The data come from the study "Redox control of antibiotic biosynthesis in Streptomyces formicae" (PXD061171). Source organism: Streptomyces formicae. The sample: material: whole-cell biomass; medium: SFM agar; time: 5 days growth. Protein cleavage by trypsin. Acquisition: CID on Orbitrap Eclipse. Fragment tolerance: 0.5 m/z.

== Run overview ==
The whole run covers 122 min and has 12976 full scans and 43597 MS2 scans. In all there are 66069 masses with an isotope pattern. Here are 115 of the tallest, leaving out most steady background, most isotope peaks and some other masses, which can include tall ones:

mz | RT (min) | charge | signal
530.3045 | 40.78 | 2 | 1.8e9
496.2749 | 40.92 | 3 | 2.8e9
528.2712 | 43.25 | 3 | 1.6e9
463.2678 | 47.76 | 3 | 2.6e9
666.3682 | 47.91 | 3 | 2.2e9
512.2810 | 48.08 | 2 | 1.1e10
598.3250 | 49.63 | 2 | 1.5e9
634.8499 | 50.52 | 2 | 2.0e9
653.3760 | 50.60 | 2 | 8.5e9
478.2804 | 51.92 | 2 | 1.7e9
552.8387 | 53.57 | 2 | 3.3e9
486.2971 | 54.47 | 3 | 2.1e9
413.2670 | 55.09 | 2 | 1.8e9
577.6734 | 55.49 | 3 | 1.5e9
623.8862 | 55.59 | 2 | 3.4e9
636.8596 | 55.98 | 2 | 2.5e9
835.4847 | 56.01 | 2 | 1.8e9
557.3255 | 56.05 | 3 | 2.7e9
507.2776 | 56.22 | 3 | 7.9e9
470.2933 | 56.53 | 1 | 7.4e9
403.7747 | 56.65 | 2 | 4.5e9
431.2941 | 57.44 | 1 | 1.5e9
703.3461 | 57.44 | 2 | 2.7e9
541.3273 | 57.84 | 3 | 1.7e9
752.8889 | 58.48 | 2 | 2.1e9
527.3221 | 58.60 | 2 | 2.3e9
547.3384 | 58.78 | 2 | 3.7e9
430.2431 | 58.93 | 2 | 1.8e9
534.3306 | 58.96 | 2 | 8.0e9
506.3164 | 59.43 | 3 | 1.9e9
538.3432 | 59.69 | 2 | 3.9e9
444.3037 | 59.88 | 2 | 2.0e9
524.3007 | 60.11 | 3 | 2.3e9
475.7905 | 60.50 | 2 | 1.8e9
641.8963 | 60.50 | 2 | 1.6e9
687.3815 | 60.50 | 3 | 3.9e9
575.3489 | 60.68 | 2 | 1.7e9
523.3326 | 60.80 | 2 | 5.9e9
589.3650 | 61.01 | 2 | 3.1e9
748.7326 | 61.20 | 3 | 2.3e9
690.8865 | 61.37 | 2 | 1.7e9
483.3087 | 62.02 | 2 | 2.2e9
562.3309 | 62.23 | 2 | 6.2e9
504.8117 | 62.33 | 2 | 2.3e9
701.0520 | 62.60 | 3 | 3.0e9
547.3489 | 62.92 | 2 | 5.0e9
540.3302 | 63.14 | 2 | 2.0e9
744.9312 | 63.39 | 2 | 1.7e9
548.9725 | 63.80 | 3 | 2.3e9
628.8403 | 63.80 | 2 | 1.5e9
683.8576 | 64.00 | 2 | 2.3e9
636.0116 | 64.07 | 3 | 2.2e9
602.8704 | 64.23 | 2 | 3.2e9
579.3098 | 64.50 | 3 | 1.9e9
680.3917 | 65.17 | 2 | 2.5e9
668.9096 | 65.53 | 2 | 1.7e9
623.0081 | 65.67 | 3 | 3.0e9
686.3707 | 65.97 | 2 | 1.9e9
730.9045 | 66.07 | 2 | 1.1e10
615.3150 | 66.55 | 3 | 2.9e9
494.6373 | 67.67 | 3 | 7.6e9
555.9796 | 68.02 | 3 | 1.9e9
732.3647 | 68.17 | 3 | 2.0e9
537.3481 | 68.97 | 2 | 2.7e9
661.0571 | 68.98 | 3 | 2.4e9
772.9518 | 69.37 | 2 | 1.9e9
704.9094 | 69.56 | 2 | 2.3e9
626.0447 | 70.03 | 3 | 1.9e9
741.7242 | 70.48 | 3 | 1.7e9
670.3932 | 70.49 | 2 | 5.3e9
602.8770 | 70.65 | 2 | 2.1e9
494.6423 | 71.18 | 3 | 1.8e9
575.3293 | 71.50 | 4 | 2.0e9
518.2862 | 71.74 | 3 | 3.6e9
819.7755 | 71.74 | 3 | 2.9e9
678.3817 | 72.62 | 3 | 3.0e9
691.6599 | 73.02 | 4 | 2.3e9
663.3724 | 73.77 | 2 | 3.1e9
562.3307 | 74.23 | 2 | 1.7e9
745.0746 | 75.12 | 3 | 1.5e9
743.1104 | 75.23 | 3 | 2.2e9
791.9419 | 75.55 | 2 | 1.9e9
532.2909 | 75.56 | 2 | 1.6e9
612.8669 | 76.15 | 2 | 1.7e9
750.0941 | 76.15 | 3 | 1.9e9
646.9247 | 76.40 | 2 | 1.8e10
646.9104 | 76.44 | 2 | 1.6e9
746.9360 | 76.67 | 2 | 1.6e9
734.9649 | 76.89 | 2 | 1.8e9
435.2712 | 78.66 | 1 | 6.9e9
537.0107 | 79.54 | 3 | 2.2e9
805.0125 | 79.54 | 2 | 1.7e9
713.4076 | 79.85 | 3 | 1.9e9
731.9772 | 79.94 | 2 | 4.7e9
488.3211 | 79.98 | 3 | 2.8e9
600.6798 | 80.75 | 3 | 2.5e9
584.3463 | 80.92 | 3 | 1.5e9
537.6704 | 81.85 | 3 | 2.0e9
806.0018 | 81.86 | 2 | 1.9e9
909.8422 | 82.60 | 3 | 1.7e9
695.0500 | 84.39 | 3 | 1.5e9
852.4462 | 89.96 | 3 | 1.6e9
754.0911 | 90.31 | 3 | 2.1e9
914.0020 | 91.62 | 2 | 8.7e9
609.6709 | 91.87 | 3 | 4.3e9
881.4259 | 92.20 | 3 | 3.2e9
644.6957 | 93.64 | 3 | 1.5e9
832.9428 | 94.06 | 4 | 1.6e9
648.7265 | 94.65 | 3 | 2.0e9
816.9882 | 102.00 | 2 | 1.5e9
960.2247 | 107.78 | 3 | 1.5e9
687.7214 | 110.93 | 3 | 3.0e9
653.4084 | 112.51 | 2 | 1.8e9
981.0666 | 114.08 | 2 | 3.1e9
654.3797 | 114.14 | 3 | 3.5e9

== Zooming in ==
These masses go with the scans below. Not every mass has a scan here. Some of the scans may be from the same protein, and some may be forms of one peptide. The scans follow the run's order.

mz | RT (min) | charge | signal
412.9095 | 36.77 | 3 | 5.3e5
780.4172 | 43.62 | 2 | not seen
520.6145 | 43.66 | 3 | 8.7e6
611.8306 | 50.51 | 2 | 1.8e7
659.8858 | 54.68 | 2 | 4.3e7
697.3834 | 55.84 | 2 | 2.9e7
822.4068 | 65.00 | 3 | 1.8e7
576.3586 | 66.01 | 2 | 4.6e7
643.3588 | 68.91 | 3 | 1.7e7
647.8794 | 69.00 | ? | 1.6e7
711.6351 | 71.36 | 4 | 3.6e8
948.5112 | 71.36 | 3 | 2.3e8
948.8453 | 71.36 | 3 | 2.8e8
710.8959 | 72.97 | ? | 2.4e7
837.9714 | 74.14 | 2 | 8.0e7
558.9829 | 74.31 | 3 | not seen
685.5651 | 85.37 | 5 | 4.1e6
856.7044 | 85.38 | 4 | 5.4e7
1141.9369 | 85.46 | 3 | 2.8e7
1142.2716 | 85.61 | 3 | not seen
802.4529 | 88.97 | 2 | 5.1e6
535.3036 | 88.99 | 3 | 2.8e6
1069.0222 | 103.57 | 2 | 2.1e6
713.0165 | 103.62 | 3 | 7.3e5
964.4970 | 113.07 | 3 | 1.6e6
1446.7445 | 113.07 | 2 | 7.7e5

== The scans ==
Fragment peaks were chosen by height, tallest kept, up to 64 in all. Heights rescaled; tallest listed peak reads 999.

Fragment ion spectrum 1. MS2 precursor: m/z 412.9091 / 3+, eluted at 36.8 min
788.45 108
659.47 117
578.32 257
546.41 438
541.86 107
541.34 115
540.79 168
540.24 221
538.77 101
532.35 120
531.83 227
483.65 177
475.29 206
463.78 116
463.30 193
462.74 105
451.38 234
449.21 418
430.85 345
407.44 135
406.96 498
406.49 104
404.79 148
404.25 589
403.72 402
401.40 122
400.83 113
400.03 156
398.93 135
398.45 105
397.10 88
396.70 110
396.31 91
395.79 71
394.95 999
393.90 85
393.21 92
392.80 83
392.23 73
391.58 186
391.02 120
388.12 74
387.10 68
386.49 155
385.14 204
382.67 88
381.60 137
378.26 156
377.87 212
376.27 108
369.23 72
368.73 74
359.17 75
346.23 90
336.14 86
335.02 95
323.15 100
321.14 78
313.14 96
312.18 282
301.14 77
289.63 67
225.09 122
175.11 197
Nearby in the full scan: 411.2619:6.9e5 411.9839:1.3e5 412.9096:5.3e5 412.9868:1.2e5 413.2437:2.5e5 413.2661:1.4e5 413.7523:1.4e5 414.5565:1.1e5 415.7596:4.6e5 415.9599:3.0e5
Possible identities:
* [+304.2071]-AVALEHHR	99%
Source protein: Transcriptional regulator, IclR family (KY5_5729c, A0A291QGV0)
Fragment assignments:
175.11  y1
289.63  y4 2+
312.18  y2
321.14  b4-H2O 2+
346.23  y5 2+
376.27  b1
394.95  b5 2+
406.96  precursor-H2O 3+
449.21  y3
463.30  b6 2+
475.29  b2
531.83  b7 2+
546.41  b3
578.32  y4
659.47  b4
788.45  b5

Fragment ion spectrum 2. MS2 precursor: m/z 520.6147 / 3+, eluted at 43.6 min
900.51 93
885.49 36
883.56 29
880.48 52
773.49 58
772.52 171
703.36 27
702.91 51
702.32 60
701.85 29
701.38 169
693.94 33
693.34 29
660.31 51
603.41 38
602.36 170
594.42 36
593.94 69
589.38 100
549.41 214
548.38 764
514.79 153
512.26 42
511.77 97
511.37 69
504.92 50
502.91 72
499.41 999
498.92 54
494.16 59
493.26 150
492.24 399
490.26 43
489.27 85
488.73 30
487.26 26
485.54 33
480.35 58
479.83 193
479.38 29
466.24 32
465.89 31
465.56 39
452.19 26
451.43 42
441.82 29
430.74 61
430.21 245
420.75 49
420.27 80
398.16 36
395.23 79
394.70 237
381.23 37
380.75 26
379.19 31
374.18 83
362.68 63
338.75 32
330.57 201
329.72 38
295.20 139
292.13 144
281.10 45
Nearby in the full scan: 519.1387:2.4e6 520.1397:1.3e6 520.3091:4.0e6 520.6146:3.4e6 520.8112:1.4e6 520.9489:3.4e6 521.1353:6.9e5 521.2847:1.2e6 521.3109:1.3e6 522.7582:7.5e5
Possible identities:
* [+304.2071]-M[+15.9949]HAQAVIDAAGR	99%
Source protein: Transcriptional regulator, IclR family (KY5_5729c, A0A291QGV0)
Fragment assignments:
295.20  b2 2+
330.57  b3 2+
374.18  y4
394.70  b4 2+
430.21  b5 2+
479.83  b6 2+
489.27  y5
514.79  precursor-H2O 3+
589.38  b2
602.36  y6
603.41  y6 13C
660.31  b3
693.34  b11 2+
701.38  y7
772.52  y8
773.49  y8 13C
900.51  y9

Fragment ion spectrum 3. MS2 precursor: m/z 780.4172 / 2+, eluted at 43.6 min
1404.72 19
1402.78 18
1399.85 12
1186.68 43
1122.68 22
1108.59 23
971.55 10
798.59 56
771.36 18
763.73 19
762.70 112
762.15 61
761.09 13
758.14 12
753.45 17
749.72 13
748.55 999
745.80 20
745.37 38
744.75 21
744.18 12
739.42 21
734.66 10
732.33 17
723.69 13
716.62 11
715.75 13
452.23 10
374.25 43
Possible identities:
* [+304.2071]-M[+15.9949]HAQAVIDAAGR	90%
Source protein: Transcriptional regulator, IclR family (KY5_5729c, A0A291QGV0)
Fragment assignments:
374.25  y4
1108.59  y11
1186.68  b8

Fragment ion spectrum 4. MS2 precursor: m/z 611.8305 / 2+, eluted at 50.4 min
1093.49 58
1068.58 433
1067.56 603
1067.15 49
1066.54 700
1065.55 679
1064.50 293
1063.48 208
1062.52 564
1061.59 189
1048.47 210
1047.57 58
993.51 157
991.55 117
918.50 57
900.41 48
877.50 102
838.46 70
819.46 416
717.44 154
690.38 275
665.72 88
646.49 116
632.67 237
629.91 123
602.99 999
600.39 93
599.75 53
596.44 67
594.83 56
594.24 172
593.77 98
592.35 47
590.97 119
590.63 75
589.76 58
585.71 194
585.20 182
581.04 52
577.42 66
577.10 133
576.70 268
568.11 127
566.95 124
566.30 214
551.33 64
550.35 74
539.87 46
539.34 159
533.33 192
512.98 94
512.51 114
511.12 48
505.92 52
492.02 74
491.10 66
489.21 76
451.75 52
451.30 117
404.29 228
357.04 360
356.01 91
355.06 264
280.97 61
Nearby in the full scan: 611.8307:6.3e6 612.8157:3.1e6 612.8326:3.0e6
Possible identities:
* [+304.2071]-VELAC[+57.0215]GGGR	99%
Source protein: Tyrosine specific protein phosphatases domain-containing protein (KY5_5000c, A0A291QEN0)
Fragment assignments:
404.29  b1
489.21  y5-NH3
533.33  b2
602.99  precursor-H2O 2+
646.49  b3
690.38  y7
717.44  b4
819.46  y8
877.50  b5
991.55  b7
1048.47  b8

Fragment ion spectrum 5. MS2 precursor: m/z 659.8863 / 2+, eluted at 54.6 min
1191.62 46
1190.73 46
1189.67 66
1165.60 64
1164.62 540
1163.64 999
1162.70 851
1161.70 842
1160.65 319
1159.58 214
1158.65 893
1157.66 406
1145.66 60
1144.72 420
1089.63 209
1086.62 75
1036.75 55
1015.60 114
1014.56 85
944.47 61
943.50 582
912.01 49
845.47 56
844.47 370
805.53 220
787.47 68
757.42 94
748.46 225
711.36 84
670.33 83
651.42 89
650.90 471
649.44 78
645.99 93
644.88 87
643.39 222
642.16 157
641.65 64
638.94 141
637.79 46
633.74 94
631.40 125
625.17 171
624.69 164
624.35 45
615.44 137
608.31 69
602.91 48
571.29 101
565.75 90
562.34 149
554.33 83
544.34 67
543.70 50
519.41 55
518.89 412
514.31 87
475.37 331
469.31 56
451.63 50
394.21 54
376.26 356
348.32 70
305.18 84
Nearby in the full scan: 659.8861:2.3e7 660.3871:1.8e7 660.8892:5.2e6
Possible identities:
* [+304.2071]-AVSVSGPIER	98%
Source protein: Transcriptional regulator, IclR family (KY5_5729c, A0A291QGV0)
Fragment assignments:
348.32  a1
376.26  b1
475.37  b2
514.31  y4
544.34  b3-H2O
554.33  y5-NH3
562.34  b3
571.29  y5
643.39  b4-H2O
650.90  precursor-H2O 2+
748.46  b5
757.42  y7
787.47  b6-H2O
805.53  b6
844.47  y8
845.47  y8 13C
943.50  y9
944.47  y9 13C
1015.60  b8
1144.72  b9
1145.66  b9 13C

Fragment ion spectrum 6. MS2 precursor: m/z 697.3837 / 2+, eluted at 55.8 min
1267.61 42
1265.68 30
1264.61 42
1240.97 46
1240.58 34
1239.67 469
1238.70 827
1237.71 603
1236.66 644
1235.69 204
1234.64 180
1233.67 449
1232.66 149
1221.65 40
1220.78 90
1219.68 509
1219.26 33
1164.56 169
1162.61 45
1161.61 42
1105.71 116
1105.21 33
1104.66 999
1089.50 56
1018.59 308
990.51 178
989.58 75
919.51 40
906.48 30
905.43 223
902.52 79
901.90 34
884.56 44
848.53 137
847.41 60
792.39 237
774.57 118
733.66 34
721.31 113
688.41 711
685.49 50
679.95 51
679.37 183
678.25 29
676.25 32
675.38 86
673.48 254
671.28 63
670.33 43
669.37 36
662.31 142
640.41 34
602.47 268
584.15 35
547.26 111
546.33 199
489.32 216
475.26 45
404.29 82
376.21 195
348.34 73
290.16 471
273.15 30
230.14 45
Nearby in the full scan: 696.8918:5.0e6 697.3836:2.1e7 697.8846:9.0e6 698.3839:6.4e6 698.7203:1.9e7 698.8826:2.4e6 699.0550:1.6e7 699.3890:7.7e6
Possible identities:
* [+304.2071]-ALLATQSDDR	99%
Source protein: Tetratricopeptide repeat protein (KY5_3009c, A0A291Q957)
Fragment assignments:
273.15  y2-NH3
290.16  y2
348.34  a1
376.21  b1
475.26  y4-NH3
489.32  b2
602.47  b3
673.48  b4
688.41  precursor-H2O 2+
721.31  y6
774.57  b5
792.39  y7
884.56  b6-H2O
902.52  b6
905.43  y8
906.48  y8 13C
989.58  b7
1018.59  y9
1104.66  b8
1219.68  b9
1220.78  b9 13C

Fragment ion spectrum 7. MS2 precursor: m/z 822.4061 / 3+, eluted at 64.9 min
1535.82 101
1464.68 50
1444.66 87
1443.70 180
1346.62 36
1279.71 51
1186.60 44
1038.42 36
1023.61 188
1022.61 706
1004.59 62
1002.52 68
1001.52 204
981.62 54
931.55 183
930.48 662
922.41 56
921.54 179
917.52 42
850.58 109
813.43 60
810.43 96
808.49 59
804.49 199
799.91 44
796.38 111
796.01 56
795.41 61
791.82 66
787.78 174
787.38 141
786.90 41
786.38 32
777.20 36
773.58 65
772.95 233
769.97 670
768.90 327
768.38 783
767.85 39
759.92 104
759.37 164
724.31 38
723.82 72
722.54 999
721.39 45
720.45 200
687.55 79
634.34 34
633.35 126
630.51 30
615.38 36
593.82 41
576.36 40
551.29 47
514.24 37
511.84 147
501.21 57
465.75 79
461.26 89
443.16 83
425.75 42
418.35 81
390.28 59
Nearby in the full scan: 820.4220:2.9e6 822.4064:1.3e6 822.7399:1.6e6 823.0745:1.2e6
Possible identities:
* [+304.2071]-LPDGYATPC[+57.0215]GQAPLSGGESQR	99%
Source protein: ABC transporter ATP-binding protein (KY5_2387c, A0A291Q7C7)
Fragment assignments:
390.28  y3
418.35  b1
461.26  b6 2+
465.75  y9 2+
511.84  b7 2+
576.36  y5
593.82  y12 2+
615.38  y6-H2O
630.51  b3
633.35  y6
634.34  y6 13C
687.55  b4
720.45  y7
721.39  y7 13C
722.54  y14 2+
759.37  b12-H2O 2+
768.38  b12 2+
772.95  y15 2+
850.58  b5
921.54  b6
922.41  b6 13C
930.48  y9
931.55  y9 13C
1001.52  y10
1002.52  y10 13C
1004.59  b7-H2O
1022.61  b7
1023.61  b7 13C
1186.60  y12
1279.71  b9
1346.62  y13
1443.70  y14
1444.66  y14 13C
1464.68  b11
1535.82  b12

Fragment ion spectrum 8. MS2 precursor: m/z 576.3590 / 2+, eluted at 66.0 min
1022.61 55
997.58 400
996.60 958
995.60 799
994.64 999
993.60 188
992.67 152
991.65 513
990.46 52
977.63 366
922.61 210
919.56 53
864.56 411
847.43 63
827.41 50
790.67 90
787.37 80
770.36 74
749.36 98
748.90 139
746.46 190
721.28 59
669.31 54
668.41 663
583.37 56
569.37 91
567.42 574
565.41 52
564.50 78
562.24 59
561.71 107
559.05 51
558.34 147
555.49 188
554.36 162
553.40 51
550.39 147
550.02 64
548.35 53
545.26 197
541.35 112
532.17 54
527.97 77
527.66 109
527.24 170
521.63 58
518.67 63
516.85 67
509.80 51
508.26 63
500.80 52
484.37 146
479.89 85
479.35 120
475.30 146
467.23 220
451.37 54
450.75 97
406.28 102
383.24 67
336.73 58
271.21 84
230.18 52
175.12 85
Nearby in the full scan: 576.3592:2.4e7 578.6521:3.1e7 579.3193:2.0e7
Possible identities:
* [+304.2071]-TYVPVIR	95%
Source protein: Tetratricopeptide repeat protein (KY5_3009c, A0A291Q957)
Fragment assignments:
175.12  y1
271.21  y2-NH3
406.28  b1
467.23  y4-NH3
484.37  y4
541.35  a2
567.42  precursor-H2O 2+
569.37  b2
583.37  y5
668.41  b3
669.31  b3 13C
746.46  y6
864.56  b5
977.63  b6

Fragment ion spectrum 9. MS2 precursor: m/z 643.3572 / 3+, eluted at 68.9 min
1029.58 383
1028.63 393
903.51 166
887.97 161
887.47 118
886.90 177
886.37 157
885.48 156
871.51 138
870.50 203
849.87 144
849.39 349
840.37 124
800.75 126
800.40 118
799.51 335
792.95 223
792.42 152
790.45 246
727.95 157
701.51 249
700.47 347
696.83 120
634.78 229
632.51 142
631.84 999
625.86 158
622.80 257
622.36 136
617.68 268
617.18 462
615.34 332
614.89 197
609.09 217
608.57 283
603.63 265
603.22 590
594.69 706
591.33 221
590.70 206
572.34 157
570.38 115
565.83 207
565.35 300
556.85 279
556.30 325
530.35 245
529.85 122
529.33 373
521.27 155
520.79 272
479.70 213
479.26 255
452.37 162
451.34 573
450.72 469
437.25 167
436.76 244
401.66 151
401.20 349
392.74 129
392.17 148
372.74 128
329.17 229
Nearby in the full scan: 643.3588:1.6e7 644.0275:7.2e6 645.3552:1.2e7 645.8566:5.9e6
Possible identities:
* [+304.2071]-SHQSGVGTAVQNLLGR	99%
Source protein: Uncharacterized protein (KY5_3446, A0A291QAI6)
Fragment assignments:
329.17  b3 2+
372.74  b4 2+
392.17  b1
401.20  b5 2+
450.72  b6 2+
479.26  b7 2+
529.33  b2
529.85  b8 2+
565.35  b9 2+
572.34  y5
614.89  b10 2+
700.47  y6
792.42  b13 2+
799.51  y7
800.40  y7 13C
849.39  b14 2+
870.50  y8
871.51  y8 13C
1028.63  y10

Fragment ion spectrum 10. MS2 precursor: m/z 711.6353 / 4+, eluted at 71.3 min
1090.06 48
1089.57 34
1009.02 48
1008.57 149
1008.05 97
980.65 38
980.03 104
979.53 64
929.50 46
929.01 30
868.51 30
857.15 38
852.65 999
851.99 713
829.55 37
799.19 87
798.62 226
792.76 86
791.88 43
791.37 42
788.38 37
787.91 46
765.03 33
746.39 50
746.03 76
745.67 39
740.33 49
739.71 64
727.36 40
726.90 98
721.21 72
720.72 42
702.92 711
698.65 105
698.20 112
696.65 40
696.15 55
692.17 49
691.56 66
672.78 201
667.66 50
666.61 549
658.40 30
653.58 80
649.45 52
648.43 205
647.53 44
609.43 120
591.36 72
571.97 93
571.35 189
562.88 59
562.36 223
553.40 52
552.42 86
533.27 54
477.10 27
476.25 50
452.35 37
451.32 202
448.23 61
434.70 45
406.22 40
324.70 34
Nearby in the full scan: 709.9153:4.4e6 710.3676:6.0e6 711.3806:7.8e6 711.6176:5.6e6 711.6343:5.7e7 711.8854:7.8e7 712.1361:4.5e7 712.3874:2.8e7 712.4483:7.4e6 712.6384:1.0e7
Possible identities:
* [+304.2071]-VYVDAVINHTSAQPGTGYGGTK[+304.2071]	99%
Source protein: Alpha-amylase (KY5_2222, A0A291Q620)
Fragment assignments:
451.32  y1
452.35  y1 13C
552.42  y2
571.35  y9 2+
609.43  y3
648.43  b3-H2O or y4-H2O
666.61  y4 or b3
726.90  y19 3+
765.03  y13 2+
829.55  y5
851.99  b13 2+
868.51  y6-H2O
929.01  b15 2+
979.53  b16 2+
1008.05  b17 2+

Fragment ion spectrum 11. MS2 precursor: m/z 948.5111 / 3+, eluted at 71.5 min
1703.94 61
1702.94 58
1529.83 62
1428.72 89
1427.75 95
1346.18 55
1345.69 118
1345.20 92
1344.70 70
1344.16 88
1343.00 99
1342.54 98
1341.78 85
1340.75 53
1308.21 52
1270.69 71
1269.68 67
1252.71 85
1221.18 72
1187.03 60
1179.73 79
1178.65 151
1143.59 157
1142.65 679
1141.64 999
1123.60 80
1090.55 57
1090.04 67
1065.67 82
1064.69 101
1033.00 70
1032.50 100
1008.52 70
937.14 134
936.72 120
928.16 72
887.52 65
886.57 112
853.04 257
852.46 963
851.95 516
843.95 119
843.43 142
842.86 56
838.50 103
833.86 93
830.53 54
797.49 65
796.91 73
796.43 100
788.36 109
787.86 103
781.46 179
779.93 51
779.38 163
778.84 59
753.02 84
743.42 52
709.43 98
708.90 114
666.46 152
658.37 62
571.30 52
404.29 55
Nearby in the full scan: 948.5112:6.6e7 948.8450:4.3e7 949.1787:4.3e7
The same neutral mass as scan 10, at another charge and at about the same time. Recurring here: that scan's b13 2+, b17 2+ and y9 2+.
Possible identities:
* [+304.2071]-VYVDAVINHTSAQPGTGYGGTK[+304.2071]	99%
Source protein: Alpha-amylase (KY5_2222, A0A291Q620)
Fragment assignments:
404.29  b1
571.30  y9 2+
658.37  b9 2+
666.46  y4 or b3
708.90  b10 2+
743.42  b11-H2O 2+
781.46  b4
788.36  b12 2+
833.86  y14 2+
843.43  b13-NH3 2+ or b13-H2O 2+
851.95  b13 2+
852.46  b5
886.57  y6
887.52  y6 13C
1008.52  b17 2+
1032.50  y18 2+
1064.69  b7
1065.67  b7 13C
1123.60  y9-H2O
1141.64  y9
1142.65  y9 13C
1178.65  b8
1179.73  b8 13C
1252.71  y10-NH3
1269.68  y10
1340.75  y11
1427.75  y12
1428.72  y12 13C
1702.94  b13
1703.94  b13 13C

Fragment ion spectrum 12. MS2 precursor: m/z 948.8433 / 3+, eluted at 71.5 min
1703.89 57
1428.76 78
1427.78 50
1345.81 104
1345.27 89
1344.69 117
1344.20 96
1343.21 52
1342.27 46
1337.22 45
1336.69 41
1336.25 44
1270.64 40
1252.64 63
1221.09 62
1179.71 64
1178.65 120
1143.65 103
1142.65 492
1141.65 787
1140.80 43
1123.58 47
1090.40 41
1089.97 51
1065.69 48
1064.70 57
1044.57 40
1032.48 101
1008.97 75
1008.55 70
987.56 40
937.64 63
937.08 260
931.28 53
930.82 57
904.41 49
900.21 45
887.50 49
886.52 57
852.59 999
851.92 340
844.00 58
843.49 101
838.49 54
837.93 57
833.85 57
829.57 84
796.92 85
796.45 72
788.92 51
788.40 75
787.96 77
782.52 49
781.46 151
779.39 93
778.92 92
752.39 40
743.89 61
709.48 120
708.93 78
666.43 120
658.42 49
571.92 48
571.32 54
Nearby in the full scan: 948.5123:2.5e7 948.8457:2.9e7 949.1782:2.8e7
Possible identities:
* [+304.2071]-VYVDAVINHTSAQPGTGYGGTK[+304.2071] at M+1	80%
* [+304.2071]-VYVDAVINHTSAQ[+0.9840]PGTGYGGTK[+304.2071]	5%
Source protein: Alpha-amylase (KY5_2222, A0A291Q620)
Fragment assignments (first sequence):
571.32  y9 2+
658.42  b9 2+
666.43  y4 or b3
708.93  b10 2+
752.39  b11 2+
778.92  b12-H2O 2+
781.46  b4
782.52  b4 13C
787.96  b12 2+
829.57  y5
851.92  b13 2+
852.59  b5
886.52  y6
987.56  y7
1032.48  y18 2+
1044.57  y8
1064.70  b7
1065.69  b7 13C
1123.58  y9-H2O
1141.65  y9
1142.65  y9 13C
1178.65  b8
1179.71  b8 13C
1252.64  y10-NH3
1427.78  y12

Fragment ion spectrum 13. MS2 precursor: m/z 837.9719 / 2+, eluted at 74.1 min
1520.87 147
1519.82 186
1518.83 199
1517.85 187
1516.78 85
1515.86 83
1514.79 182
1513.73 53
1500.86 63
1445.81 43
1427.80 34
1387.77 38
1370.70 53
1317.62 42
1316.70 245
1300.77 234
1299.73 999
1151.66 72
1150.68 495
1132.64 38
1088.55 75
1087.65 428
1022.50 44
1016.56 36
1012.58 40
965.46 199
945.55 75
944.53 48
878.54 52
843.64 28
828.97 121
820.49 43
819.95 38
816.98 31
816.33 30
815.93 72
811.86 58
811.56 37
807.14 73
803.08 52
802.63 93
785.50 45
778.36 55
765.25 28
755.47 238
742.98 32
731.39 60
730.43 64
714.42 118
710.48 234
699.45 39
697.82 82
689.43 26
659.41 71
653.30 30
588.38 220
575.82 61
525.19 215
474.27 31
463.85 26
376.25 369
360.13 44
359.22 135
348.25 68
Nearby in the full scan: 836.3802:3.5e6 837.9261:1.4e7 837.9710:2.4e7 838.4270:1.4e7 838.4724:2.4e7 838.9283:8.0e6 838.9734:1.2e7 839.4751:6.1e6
Possible identities:
* [+304.2071]-APDAALTGTVDALR	99%
Source protein: Homoserine dehydrogenase (KY5_5472, A0A291QFA9)
Fragment assignments:
348.25  a1
359.22  y3
360.13  y3 13C
376.25  b1
474.27  y4
588.38  b3
659.41  b4
714.42  y7-NH3
730.43  b5
828.97  precursor-H2O 2+
843.64  b6
944.53  b7
945.55  y9
1016.56  y10
1087.65  y11
1088.55  y11 13C
1299.73  y13
1300.77  y13 13C
1316.70  b11
1317.62  b11 13C
1387.77  b12
1500.86  b13

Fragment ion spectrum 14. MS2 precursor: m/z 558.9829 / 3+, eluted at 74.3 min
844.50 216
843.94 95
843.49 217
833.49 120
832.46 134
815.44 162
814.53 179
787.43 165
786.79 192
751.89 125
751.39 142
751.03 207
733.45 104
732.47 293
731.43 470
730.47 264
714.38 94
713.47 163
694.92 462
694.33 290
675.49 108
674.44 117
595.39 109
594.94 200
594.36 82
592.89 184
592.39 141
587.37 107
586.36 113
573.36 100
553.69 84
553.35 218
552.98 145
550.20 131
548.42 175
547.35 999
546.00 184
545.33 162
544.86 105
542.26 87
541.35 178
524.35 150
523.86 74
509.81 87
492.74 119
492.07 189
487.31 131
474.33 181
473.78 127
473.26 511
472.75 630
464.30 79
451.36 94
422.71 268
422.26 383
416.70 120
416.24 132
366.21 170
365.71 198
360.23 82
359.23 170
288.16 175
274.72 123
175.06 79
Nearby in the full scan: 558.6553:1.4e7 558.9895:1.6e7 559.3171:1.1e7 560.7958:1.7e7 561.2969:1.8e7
The same neutral mass as scan 13, in a different charge state and at about the same time. The peaks in common include that scan's b5, b6 and y3.
Possible identities:
* [+304.2071]-APDAALTGTVDALR	99%
Source protein: Homoserine dehydrogenase (KY5_5472, A0A291QFA9)
Fragment assignments:
175.06  y1
288.16  y2
359.23  y3
366.21  y7 2+
416.70  y8 2+
422.26  b6 2+
472.75  b7 2+
473.26  b2 or y9 2+
573.36  y5
674.44  y6
694.33  b12 2+
730.47  b5
731.43  y7
751.03  b13 2+
832.46  y8
843.49  b6

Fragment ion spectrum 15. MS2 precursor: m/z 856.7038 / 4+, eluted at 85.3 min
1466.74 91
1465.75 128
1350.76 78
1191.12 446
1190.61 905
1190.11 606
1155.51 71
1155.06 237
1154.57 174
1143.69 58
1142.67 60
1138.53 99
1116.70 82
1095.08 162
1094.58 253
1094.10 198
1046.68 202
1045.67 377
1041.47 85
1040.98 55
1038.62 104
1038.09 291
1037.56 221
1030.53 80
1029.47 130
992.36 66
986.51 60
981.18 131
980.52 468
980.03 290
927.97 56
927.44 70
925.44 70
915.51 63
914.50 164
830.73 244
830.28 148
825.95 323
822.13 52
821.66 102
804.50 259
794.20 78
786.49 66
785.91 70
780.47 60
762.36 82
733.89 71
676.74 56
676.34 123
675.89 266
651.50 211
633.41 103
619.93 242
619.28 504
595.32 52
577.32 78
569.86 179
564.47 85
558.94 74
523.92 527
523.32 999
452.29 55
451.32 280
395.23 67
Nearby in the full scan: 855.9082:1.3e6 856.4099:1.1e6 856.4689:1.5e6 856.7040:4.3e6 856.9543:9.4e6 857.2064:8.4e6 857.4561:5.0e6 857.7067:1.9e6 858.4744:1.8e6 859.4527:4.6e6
Possible identities:
* [+304.2071]-SVAAEC[+57.0215]TDVLDPAGYGAVQVAPPAESLK[+304.2071]	90%
Source protein: Alpha-amylase (KY5_2222, A0A291Q620)
Fragment assignments:
451.32  y1
452.29  y1 13C
523.32  y7 2+
558.94  y8 2+
564.47  y2
569.86  b8 2+
633.41  b4
651.50  y3
675.89  b10 2+
762.36  b5
780.47  y4
785.91  y13 2+
927.44  b15 2+
980.52  y17 2+
1037.56  y18 2+
1041.47  b18 2+
1045.67  y7
1046.68  y7 13C
1094.58  y19 2+
1116.70  y8
1138.53  b8
1155.06  b20 2+
1190.11  b21 2+
1350.76  b10
1465.75  b11
1466.74  b11 13C

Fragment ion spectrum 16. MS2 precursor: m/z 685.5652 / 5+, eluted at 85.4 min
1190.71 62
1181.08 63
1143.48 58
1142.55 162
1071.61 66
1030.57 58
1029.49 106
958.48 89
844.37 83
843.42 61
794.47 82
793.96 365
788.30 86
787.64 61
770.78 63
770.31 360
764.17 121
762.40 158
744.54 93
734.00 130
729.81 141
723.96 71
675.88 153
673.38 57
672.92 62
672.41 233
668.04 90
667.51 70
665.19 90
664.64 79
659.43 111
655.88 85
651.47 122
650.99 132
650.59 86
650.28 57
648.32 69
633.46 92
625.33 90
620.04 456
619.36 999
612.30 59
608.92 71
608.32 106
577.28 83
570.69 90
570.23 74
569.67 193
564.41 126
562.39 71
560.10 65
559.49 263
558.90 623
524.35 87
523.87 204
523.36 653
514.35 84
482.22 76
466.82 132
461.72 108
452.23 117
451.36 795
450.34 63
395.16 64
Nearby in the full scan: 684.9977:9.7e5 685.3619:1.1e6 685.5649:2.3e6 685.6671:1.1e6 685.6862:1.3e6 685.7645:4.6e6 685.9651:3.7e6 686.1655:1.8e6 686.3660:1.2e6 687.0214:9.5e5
Same neutral mass as scan 15, at another charge and at about the same time. The peaks in common include that scan's b5, y1, y2, y3, y7 2+ and y8 2+.
Possible identities:
* [+304.2071]-SVAAEC[+57.0215]TDVLDPAGYGAVQVAPPAESLK[+304.2071]	90%
Source protein: Alpha-amylase (KY5_2222, A0A291Q620)
Fragment assignments:
451.36  y1
452.23  y1 13C
523.36  y7 2+
558.90  y8 2+
562.39  b3
564.41  y2
619.36  b9 2+
633.46  b4 or y3-H2O
651.47  y3
672.41  y10 2+
762.40  b5
1181.08  b21-H2O 2+

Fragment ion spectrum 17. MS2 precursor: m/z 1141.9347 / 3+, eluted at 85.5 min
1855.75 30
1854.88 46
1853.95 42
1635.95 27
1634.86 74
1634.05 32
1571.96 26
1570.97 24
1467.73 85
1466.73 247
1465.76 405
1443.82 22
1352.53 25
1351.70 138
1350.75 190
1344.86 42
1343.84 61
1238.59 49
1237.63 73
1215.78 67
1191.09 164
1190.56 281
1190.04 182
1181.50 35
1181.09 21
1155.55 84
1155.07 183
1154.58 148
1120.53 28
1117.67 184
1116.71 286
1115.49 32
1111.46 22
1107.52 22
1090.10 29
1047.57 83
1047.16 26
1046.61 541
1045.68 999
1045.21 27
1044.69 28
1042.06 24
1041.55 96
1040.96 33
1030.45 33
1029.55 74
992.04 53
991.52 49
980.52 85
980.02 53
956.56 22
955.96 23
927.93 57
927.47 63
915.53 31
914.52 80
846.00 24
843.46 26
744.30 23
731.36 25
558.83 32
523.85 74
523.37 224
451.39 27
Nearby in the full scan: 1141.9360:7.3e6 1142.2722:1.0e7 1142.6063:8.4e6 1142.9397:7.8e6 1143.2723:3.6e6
The same neutral mass as scan 15, in a different charge state and at about the same time. Recurring here: scan 15's b15 2+, b20 2+, b21 2+, y1, y7, y7 2+, y8 and y17 2+.
Possible identities:
* [+304.2071]-SVAAEC[+57.0215]TDVLDPAGYGAVQVAPPAESLK[+304.2071]	90%
Source protein: Alpha-amylase (KY5_2222, A0A291Q620)
Fragment assignments:
451.39  y1
523.37  y7 2+
846.00  b14 2+
927.47  b15 2+
955.96  b16 2+
980.52  y17 2+
991.52  b17 2+
1045.68  y7
1046.61  y7 13C
1116.71  y8
1117.67  y8 13C
1120.53  b8-H2O
1155.07  b20 2+
1181.09  b21-H2O 2+
1190.56  b21 2+
1215.78  y9
1237.63  b9
1343.84  y10
1344.86  y10 13C
1350.75  b10
1351.70  b10 13C
1465.76  b11
1466.73  b11 13C
1570.97  y13
1571.96  y13 13C
1853.95  b15
1854.88  b15 13C

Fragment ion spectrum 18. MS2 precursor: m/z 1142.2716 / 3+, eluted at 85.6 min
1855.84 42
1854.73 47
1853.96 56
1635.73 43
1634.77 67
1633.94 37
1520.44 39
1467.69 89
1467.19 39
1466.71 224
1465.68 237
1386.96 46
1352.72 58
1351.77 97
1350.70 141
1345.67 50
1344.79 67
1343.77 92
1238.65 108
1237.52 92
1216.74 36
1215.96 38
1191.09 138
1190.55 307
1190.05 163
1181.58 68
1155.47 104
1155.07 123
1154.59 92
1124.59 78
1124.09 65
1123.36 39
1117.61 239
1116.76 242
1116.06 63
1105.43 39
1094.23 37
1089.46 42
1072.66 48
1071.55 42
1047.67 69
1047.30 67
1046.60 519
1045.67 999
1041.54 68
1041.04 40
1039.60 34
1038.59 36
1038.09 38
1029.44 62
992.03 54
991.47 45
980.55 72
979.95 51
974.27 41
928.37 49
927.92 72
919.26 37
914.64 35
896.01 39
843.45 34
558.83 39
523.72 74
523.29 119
Possible identities:
* [+304.2071]-SVAAEC[+57.0215]TDVLDPAGYGAVQVAPPAESLK[+304.2071] at M+1	90%
Source protein: Alpha-amylase (KY5_2222, A0A291Q620)
Fragment assignments:
523.29  y7 2+
558.83  y8 2+
896.01  y15 2+
979.95  y17 2+
991.47  b17 2+
1041.04  b18 2+
1045.67  y7
1046.60  y7 13C
1094.23  y19 2+
1116.76  y8
1155.07  b20 2+
1190.55  b21 2+
1237.52  b9
1238.65  b22 2+
1343.77  y10
1344.79  y10 13C
1350.70  b10
1351.77  b10 13C
1465.68  b11
1466.71  b11 13C
1467.19  y26 2+
1633.94  b13
1853.96  b15

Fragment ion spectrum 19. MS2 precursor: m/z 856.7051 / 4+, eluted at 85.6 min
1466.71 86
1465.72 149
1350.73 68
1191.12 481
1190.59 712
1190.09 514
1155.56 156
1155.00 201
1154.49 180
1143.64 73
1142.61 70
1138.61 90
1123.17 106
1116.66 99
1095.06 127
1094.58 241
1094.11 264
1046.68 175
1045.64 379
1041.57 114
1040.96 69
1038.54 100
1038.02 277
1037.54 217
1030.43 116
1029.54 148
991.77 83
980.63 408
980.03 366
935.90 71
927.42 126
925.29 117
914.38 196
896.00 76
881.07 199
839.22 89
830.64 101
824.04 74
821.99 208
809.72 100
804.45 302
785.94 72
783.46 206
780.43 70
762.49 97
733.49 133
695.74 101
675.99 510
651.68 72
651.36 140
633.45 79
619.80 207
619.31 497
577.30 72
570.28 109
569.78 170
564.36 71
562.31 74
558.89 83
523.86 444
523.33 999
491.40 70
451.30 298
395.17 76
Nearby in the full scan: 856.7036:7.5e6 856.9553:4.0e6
Same neutral mass as scan 16, at another charge and at about the same time. The peaks in common include that scan's b3, b9 2+, y1, y2, y3, y7 2+ and y8 2+.
Possible identities:
* [+304.2071]-SVAAEC[+57.0215]TDVLDPAGYGAVQVAPPAESLK[+304.2071]	99%
Source protein: Alpha-amylase (KY5_2222, A0A291Q620)
Fragment assignments:
451.30  y1
491.40  b2
523.33  y7 2+
558.89  y8 2+
562.31  b3
564.36  y2
619.31  b9 2+
651.36  y3
675.99  b10 2+
733.49  b11 2+
762.49  b5 or y4-H2O
780.43  y4
785.94  y13 2+
896.00  y15 2+
927.42  b15 2+
980.03  y17 2+
991.77  b17 2+
1038.02  y18 2+
1040.96  b18 2+
1045.64  y7
1046.68  y7 13C
1094.11  y19 2+
1116.66  y8
1138.61  b8
1143.64  y20 2+
1155.00  b20 2+
1190.59  b21 2+
1350.73  b10
1465.72  b11
1466.71  b11 13C

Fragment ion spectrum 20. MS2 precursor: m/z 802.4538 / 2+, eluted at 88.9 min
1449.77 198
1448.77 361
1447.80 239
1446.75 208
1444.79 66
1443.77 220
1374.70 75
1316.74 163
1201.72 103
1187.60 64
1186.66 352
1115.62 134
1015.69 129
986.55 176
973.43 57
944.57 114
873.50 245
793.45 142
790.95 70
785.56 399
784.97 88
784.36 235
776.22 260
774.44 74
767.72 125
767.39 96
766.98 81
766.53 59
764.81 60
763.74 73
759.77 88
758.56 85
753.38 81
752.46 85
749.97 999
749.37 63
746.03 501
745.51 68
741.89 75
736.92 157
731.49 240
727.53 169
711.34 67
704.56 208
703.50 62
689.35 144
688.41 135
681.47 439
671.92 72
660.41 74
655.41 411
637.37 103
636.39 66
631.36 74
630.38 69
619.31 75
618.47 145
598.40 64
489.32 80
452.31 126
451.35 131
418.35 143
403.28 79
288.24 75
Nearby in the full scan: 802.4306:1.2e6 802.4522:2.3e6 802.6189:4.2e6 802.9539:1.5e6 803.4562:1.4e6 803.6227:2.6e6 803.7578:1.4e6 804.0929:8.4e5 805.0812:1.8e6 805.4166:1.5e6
Possible identities:
* [+304.2071]-LAELAAAAGEDRL	99%
Source protein: Transcriptional regulator, IclR family (KY5_5729c, A0A291QGV0)
Fragment assignments:
288.24  y2
403.28  y3
418.35  b1
489.32  b2
618.47  b3
619.31  b3 13C
660.41  y6
703.50  a4
731.49  b4 or y7
736.92  b12 2+
774.44  a5
793.45  precursor-H2O 2+
873.50  y9
944.57  b7
986.55  y10
1015.69  b8
1115.62  y11
1186.66  y12
1187.60  y12 13C
1201.72  b10
1316.74  b11

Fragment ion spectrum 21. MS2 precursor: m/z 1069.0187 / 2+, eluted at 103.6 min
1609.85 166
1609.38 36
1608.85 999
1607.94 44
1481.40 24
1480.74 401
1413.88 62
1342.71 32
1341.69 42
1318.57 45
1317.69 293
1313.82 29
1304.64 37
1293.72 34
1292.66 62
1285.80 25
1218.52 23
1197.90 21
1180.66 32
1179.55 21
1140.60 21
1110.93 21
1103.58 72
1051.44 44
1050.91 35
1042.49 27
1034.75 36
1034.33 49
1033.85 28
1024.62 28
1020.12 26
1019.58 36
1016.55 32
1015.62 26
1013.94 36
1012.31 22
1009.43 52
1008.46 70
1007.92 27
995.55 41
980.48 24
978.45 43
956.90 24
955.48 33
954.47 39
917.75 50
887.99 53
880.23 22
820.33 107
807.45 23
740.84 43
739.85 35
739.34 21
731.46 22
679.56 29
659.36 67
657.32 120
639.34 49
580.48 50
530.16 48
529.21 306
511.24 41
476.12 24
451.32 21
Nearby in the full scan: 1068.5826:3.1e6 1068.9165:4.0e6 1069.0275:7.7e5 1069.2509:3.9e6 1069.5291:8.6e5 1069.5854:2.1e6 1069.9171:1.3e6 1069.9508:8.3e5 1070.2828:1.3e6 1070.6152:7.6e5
Possible identities:
* [+304.2071]-AAGLNWWDVYQPYSY	99%
Source protein: Alpha-amylase (KY5_2222, A0A291Q620)
Fragment assignments:
511.24  y4-H2O
529.21  y4
530.16  y4 13C
639.34  y5-H2O
657.32  y5
731.46  b5
820.33  y6
1103.58  b7
1218.52  b8
1317.69  b9
1318.57  b9 13C
1480.74  b10
1608.85  b11

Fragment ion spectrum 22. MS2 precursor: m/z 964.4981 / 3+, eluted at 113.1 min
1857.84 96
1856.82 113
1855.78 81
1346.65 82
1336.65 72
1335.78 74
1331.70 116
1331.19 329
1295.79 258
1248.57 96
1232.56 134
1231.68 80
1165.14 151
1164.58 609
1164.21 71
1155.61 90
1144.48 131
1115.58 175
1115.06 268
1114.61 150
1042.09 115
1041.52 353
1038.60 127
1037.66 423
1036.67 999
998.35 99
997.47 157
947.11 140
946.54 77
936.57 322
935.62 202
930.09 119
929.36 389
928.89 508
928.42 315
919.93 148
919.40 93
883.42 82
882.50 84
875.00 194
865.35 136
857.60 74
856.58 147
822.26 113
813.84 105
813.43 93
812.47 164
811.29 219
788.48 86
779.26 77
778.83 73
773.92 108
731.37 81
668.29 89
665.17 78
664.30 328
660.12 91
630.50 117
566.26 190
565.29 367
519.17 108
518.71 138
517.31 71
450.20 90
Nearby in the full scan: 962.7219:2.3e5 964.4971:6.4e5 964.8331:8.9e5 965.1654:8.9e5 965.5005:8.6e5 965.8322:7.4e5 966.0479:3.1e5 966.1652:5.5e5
Possible identities:
* [+304.2071]-VLLTGFTPDSPLDSFDAFVDFAGR	99%
Source protein: Coenzyme F420-dependent N5,N10-methylene tetrahydromethanopterin reductase-related flavin-dependent oxidoreductase (KY5_3997, A0A291QC36)
Fragment assignments:
450.20  y4
517.31  b2
565.29  y5
630.50  b3
664.30  y6
665.17  y6 13C
731.37  b4
773.92  b12 2+
779.26  y14 2+
788.48  b5
811.29  y7
822.26  y15 2+ or b13-H2O 2+
865.35  y8-NH3 or b14-H2O 2+
882.50  y8
919.40  y17-H2O 2+
928.89  y17 2+
935.62  b6
997.47  y9
998.35  y9 13C
1036.67  b7
1037.66  b7 13C
1041.52  b17 2+
1115.06  b18 2+
1144.48  y10
1164.58  b19 2+
1335.78  b10
1336.65  b10 13C
1346.65  y12
1855.78  y17
1856.82  y17 13C

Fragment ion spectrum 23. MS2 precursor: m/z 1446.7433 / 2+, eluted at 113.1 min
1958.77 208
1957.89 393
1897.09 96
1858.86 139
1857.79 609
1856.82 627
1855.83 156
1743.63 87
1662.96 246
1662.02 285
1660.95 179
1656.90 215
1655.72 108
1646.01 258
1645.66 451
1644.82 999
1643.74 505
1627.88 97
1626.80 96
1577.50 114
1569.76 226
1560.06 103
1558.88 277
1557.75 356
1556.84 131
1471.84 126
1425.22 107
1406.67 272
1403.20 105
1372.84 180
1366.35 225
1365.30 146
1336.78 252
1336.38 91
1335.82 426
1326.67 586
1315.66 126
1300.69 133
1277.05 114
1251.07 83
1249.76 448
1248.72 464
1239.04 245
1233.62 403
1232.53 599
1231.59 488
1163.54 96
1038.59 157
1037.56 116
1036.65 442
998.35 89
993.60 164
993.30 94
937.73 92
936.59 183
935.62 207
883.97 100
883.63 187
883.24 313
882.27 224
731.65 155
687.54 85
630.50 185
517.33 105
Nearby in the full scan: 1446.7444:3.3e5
Possible identities:
* [+304.2071]-VLLTGFTPDSPLDSFDAFVDFAGR at M+1	90%
Source protein: Coenzyme F420-dependent N5,N10-methylene tetrahydromethanopterin reductase-related flavin-dependent oxidoreductase (KY5_3997, A0A291QC36)
Fragment assignments:
517.33  b2
630.50  b3
731.65  b4
935.62  b6
1036.65  b7
1037.56  b7 13C
1231.59  y11
1248.72  b9
1249.76  b9 13C
1335.82  b10
1556.84  y14
1626.80  y15-NH3
1627.88  y15-NH3 13C
1643.74  y15
1660.95  b13
1855.83  y17

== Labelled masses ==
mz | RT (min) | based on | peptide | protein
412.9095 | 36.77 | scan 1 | [+304.2071]-AVALEHHR | Transcriptional regulator, IclR family (A0A291QGV0)
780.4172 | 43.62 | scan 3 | [+304.2071]-M[+15.9949]HAQAVIDAAGR | Transcriptional regulator, IclR family (A0A291QGV0)
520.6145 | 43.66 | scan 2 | [+304.2071]-M[+15.9949]HAQAVIDAAGR | Transcriptional regulator, IclR family (A0A291QGV0)
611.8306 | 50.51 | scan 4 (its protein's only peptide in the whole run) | [+304.2071]-VELAC[+57.0215]GGGR | Tyrosine specific protein phosphatases domain-containing protein (A0A291QEN0) (rests on one peptide)
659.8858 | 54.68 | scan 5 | [+304.2071]-AVSVSGPIER | Transcriptional regulator, IclR family (A0A291QGV0)
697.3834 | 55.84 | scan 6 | [+304.2071]-ALLATQSDDR | Tetratricopeptide repeat protein (A0A291Q957)
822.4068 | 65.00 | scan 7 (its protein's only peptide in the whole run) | [+304.2071]-LPDGYATPC[+57.0215]GQAPLSGGESQR | ABC transporter ATP-binding protein (A0A291Q7C7) (rests on one peptide)
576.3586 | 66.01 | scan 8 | [+304.2071]-TYVPVIR | Tetratricopeptide repeat protein (A0A291Q957)
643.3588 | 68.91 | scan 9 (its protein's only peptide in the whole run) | [+304.2071]-SHQSGVGTAVQNLLGR | Uncharacterized protein (A0A291QAI6) (rests on one peptide)
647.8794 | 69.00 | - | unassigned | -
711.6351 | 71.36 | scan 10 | [+304.2071]-VYVDAVINHTSAQPGTGYGGTK[+304.2071] | Alpha-amylase (A0A291Q620)
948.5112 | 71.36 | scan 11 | [+304.2071]-VYVDAVINHTSAQPGTGYGGTK[+304.2071] | Alpha-amylase (A0A291Q620)
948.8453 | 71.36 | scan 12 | [+304.2071]-VYVDAVINHTSAQPGTGYGGTK[+304.2071] at M+1 (uncertain) | Alpha-amylase (A0A291Q620)
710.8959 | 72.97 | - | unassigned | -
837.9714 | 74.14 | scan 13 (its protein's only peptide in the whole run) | [+304.2071]-APDAALTGTVDALR | Homoserine dehydrogenase (A0A291QFA9) (rests on one peptide)
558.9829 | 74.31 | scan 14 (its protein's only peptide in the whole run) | [+304.2071]-APDAALTGTVDALR | Homoserine dehydrogenase (A0A291QFA9) (rests on one peptide)
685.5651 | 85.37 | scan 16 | [+304.2071]-SVAAEC[+57.0215]TDVLDPAGYGAVQVAPPAESLK[+304.2071] | Alpha-amylase (A0A291Q620)
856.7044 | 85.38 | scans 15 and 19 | [+304.2071]-SVAAEC[+57.0215]TDVLDPAGYGAVQVAPPAESLK[+304.2071] | Alpha-amylase (A0A291Q620)
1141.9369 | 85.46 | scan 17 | [+304.2071]-SVAAEC[+57.0215]TDVLDPAGYGAVQVAPPAESLK[+304.2071] | Alpha-amylase (A0A291Q620)
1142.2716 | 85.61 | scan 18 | [+304.2071]-SVAAEC[+57.0215]TDVLDPAGYGAVQVAPPAESLK[+304.2071] at M+1 | Alpha-amylase (A0A291Q620)
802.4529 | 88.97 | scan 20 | [+304.2071]-LAELAAAAGEDRL | Transcriptional regulator, IclR family (A0A291QGV0)
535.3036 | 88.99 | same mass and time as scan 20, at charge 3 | [+304.2071]-LAELAAAAGEDRL | Transcriptional regulator, IclR family (A0A291QGV0)
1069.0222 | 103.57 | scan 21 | [+304.2071]-AAGLNWWDVYQPYSY | Alpha-amylase (A0A291Q620)
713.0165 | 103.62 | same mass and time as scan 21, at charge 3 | [+304.2071]-AAGLNWWDVYQPYSY | Alpha-amylase (A0A291Q620)
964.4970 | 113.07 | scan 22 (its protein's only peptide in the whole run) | [+304.2071]-VLLTGFTPDSPLDSFDAFVDFAGR | Coenzyme F420-dependent N5,N10-methylene tetrahydromethanopterin reductase-related flavin-dependent oxidoreductase (A0A291QC36) (rests on one peptide)
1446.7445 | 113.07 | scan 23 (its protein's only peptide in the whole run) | [+304.2071]-VLLTGFTPDSPLDSFDAFVDFAGR at M+1 | Coenzyme F420-dependent N5,N10-methylene tetrahydromethanopterin reductase-related flavin-dependent oxidoreductase (A0A291QC36) (rests on one peptide)

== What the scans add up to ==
- Scans 1, 2, 3, 5 and 20: 4 peptides of Transcriptional regulator, IclR family (KY5_5729c, A0A291QGV0). These scans cover residues 45-52, 68-80, 201-210 and 218-229 of its 238 residues.
- Scans 6 and 8: 2 peptides of Tetratricopeptide repeat protein (KY5_3009c, A0A291Q957). These scans cover residues 445-451 and 549-558 of its 583 residues.
- Scans 10, 11, 12, 15, 16, 17, 18, 19 and 21: 3 peptides of Alpha-amylase (KY5_2222, A0A291Q620). These scans cover residues 60-102 and 128-149 of its 479 residues.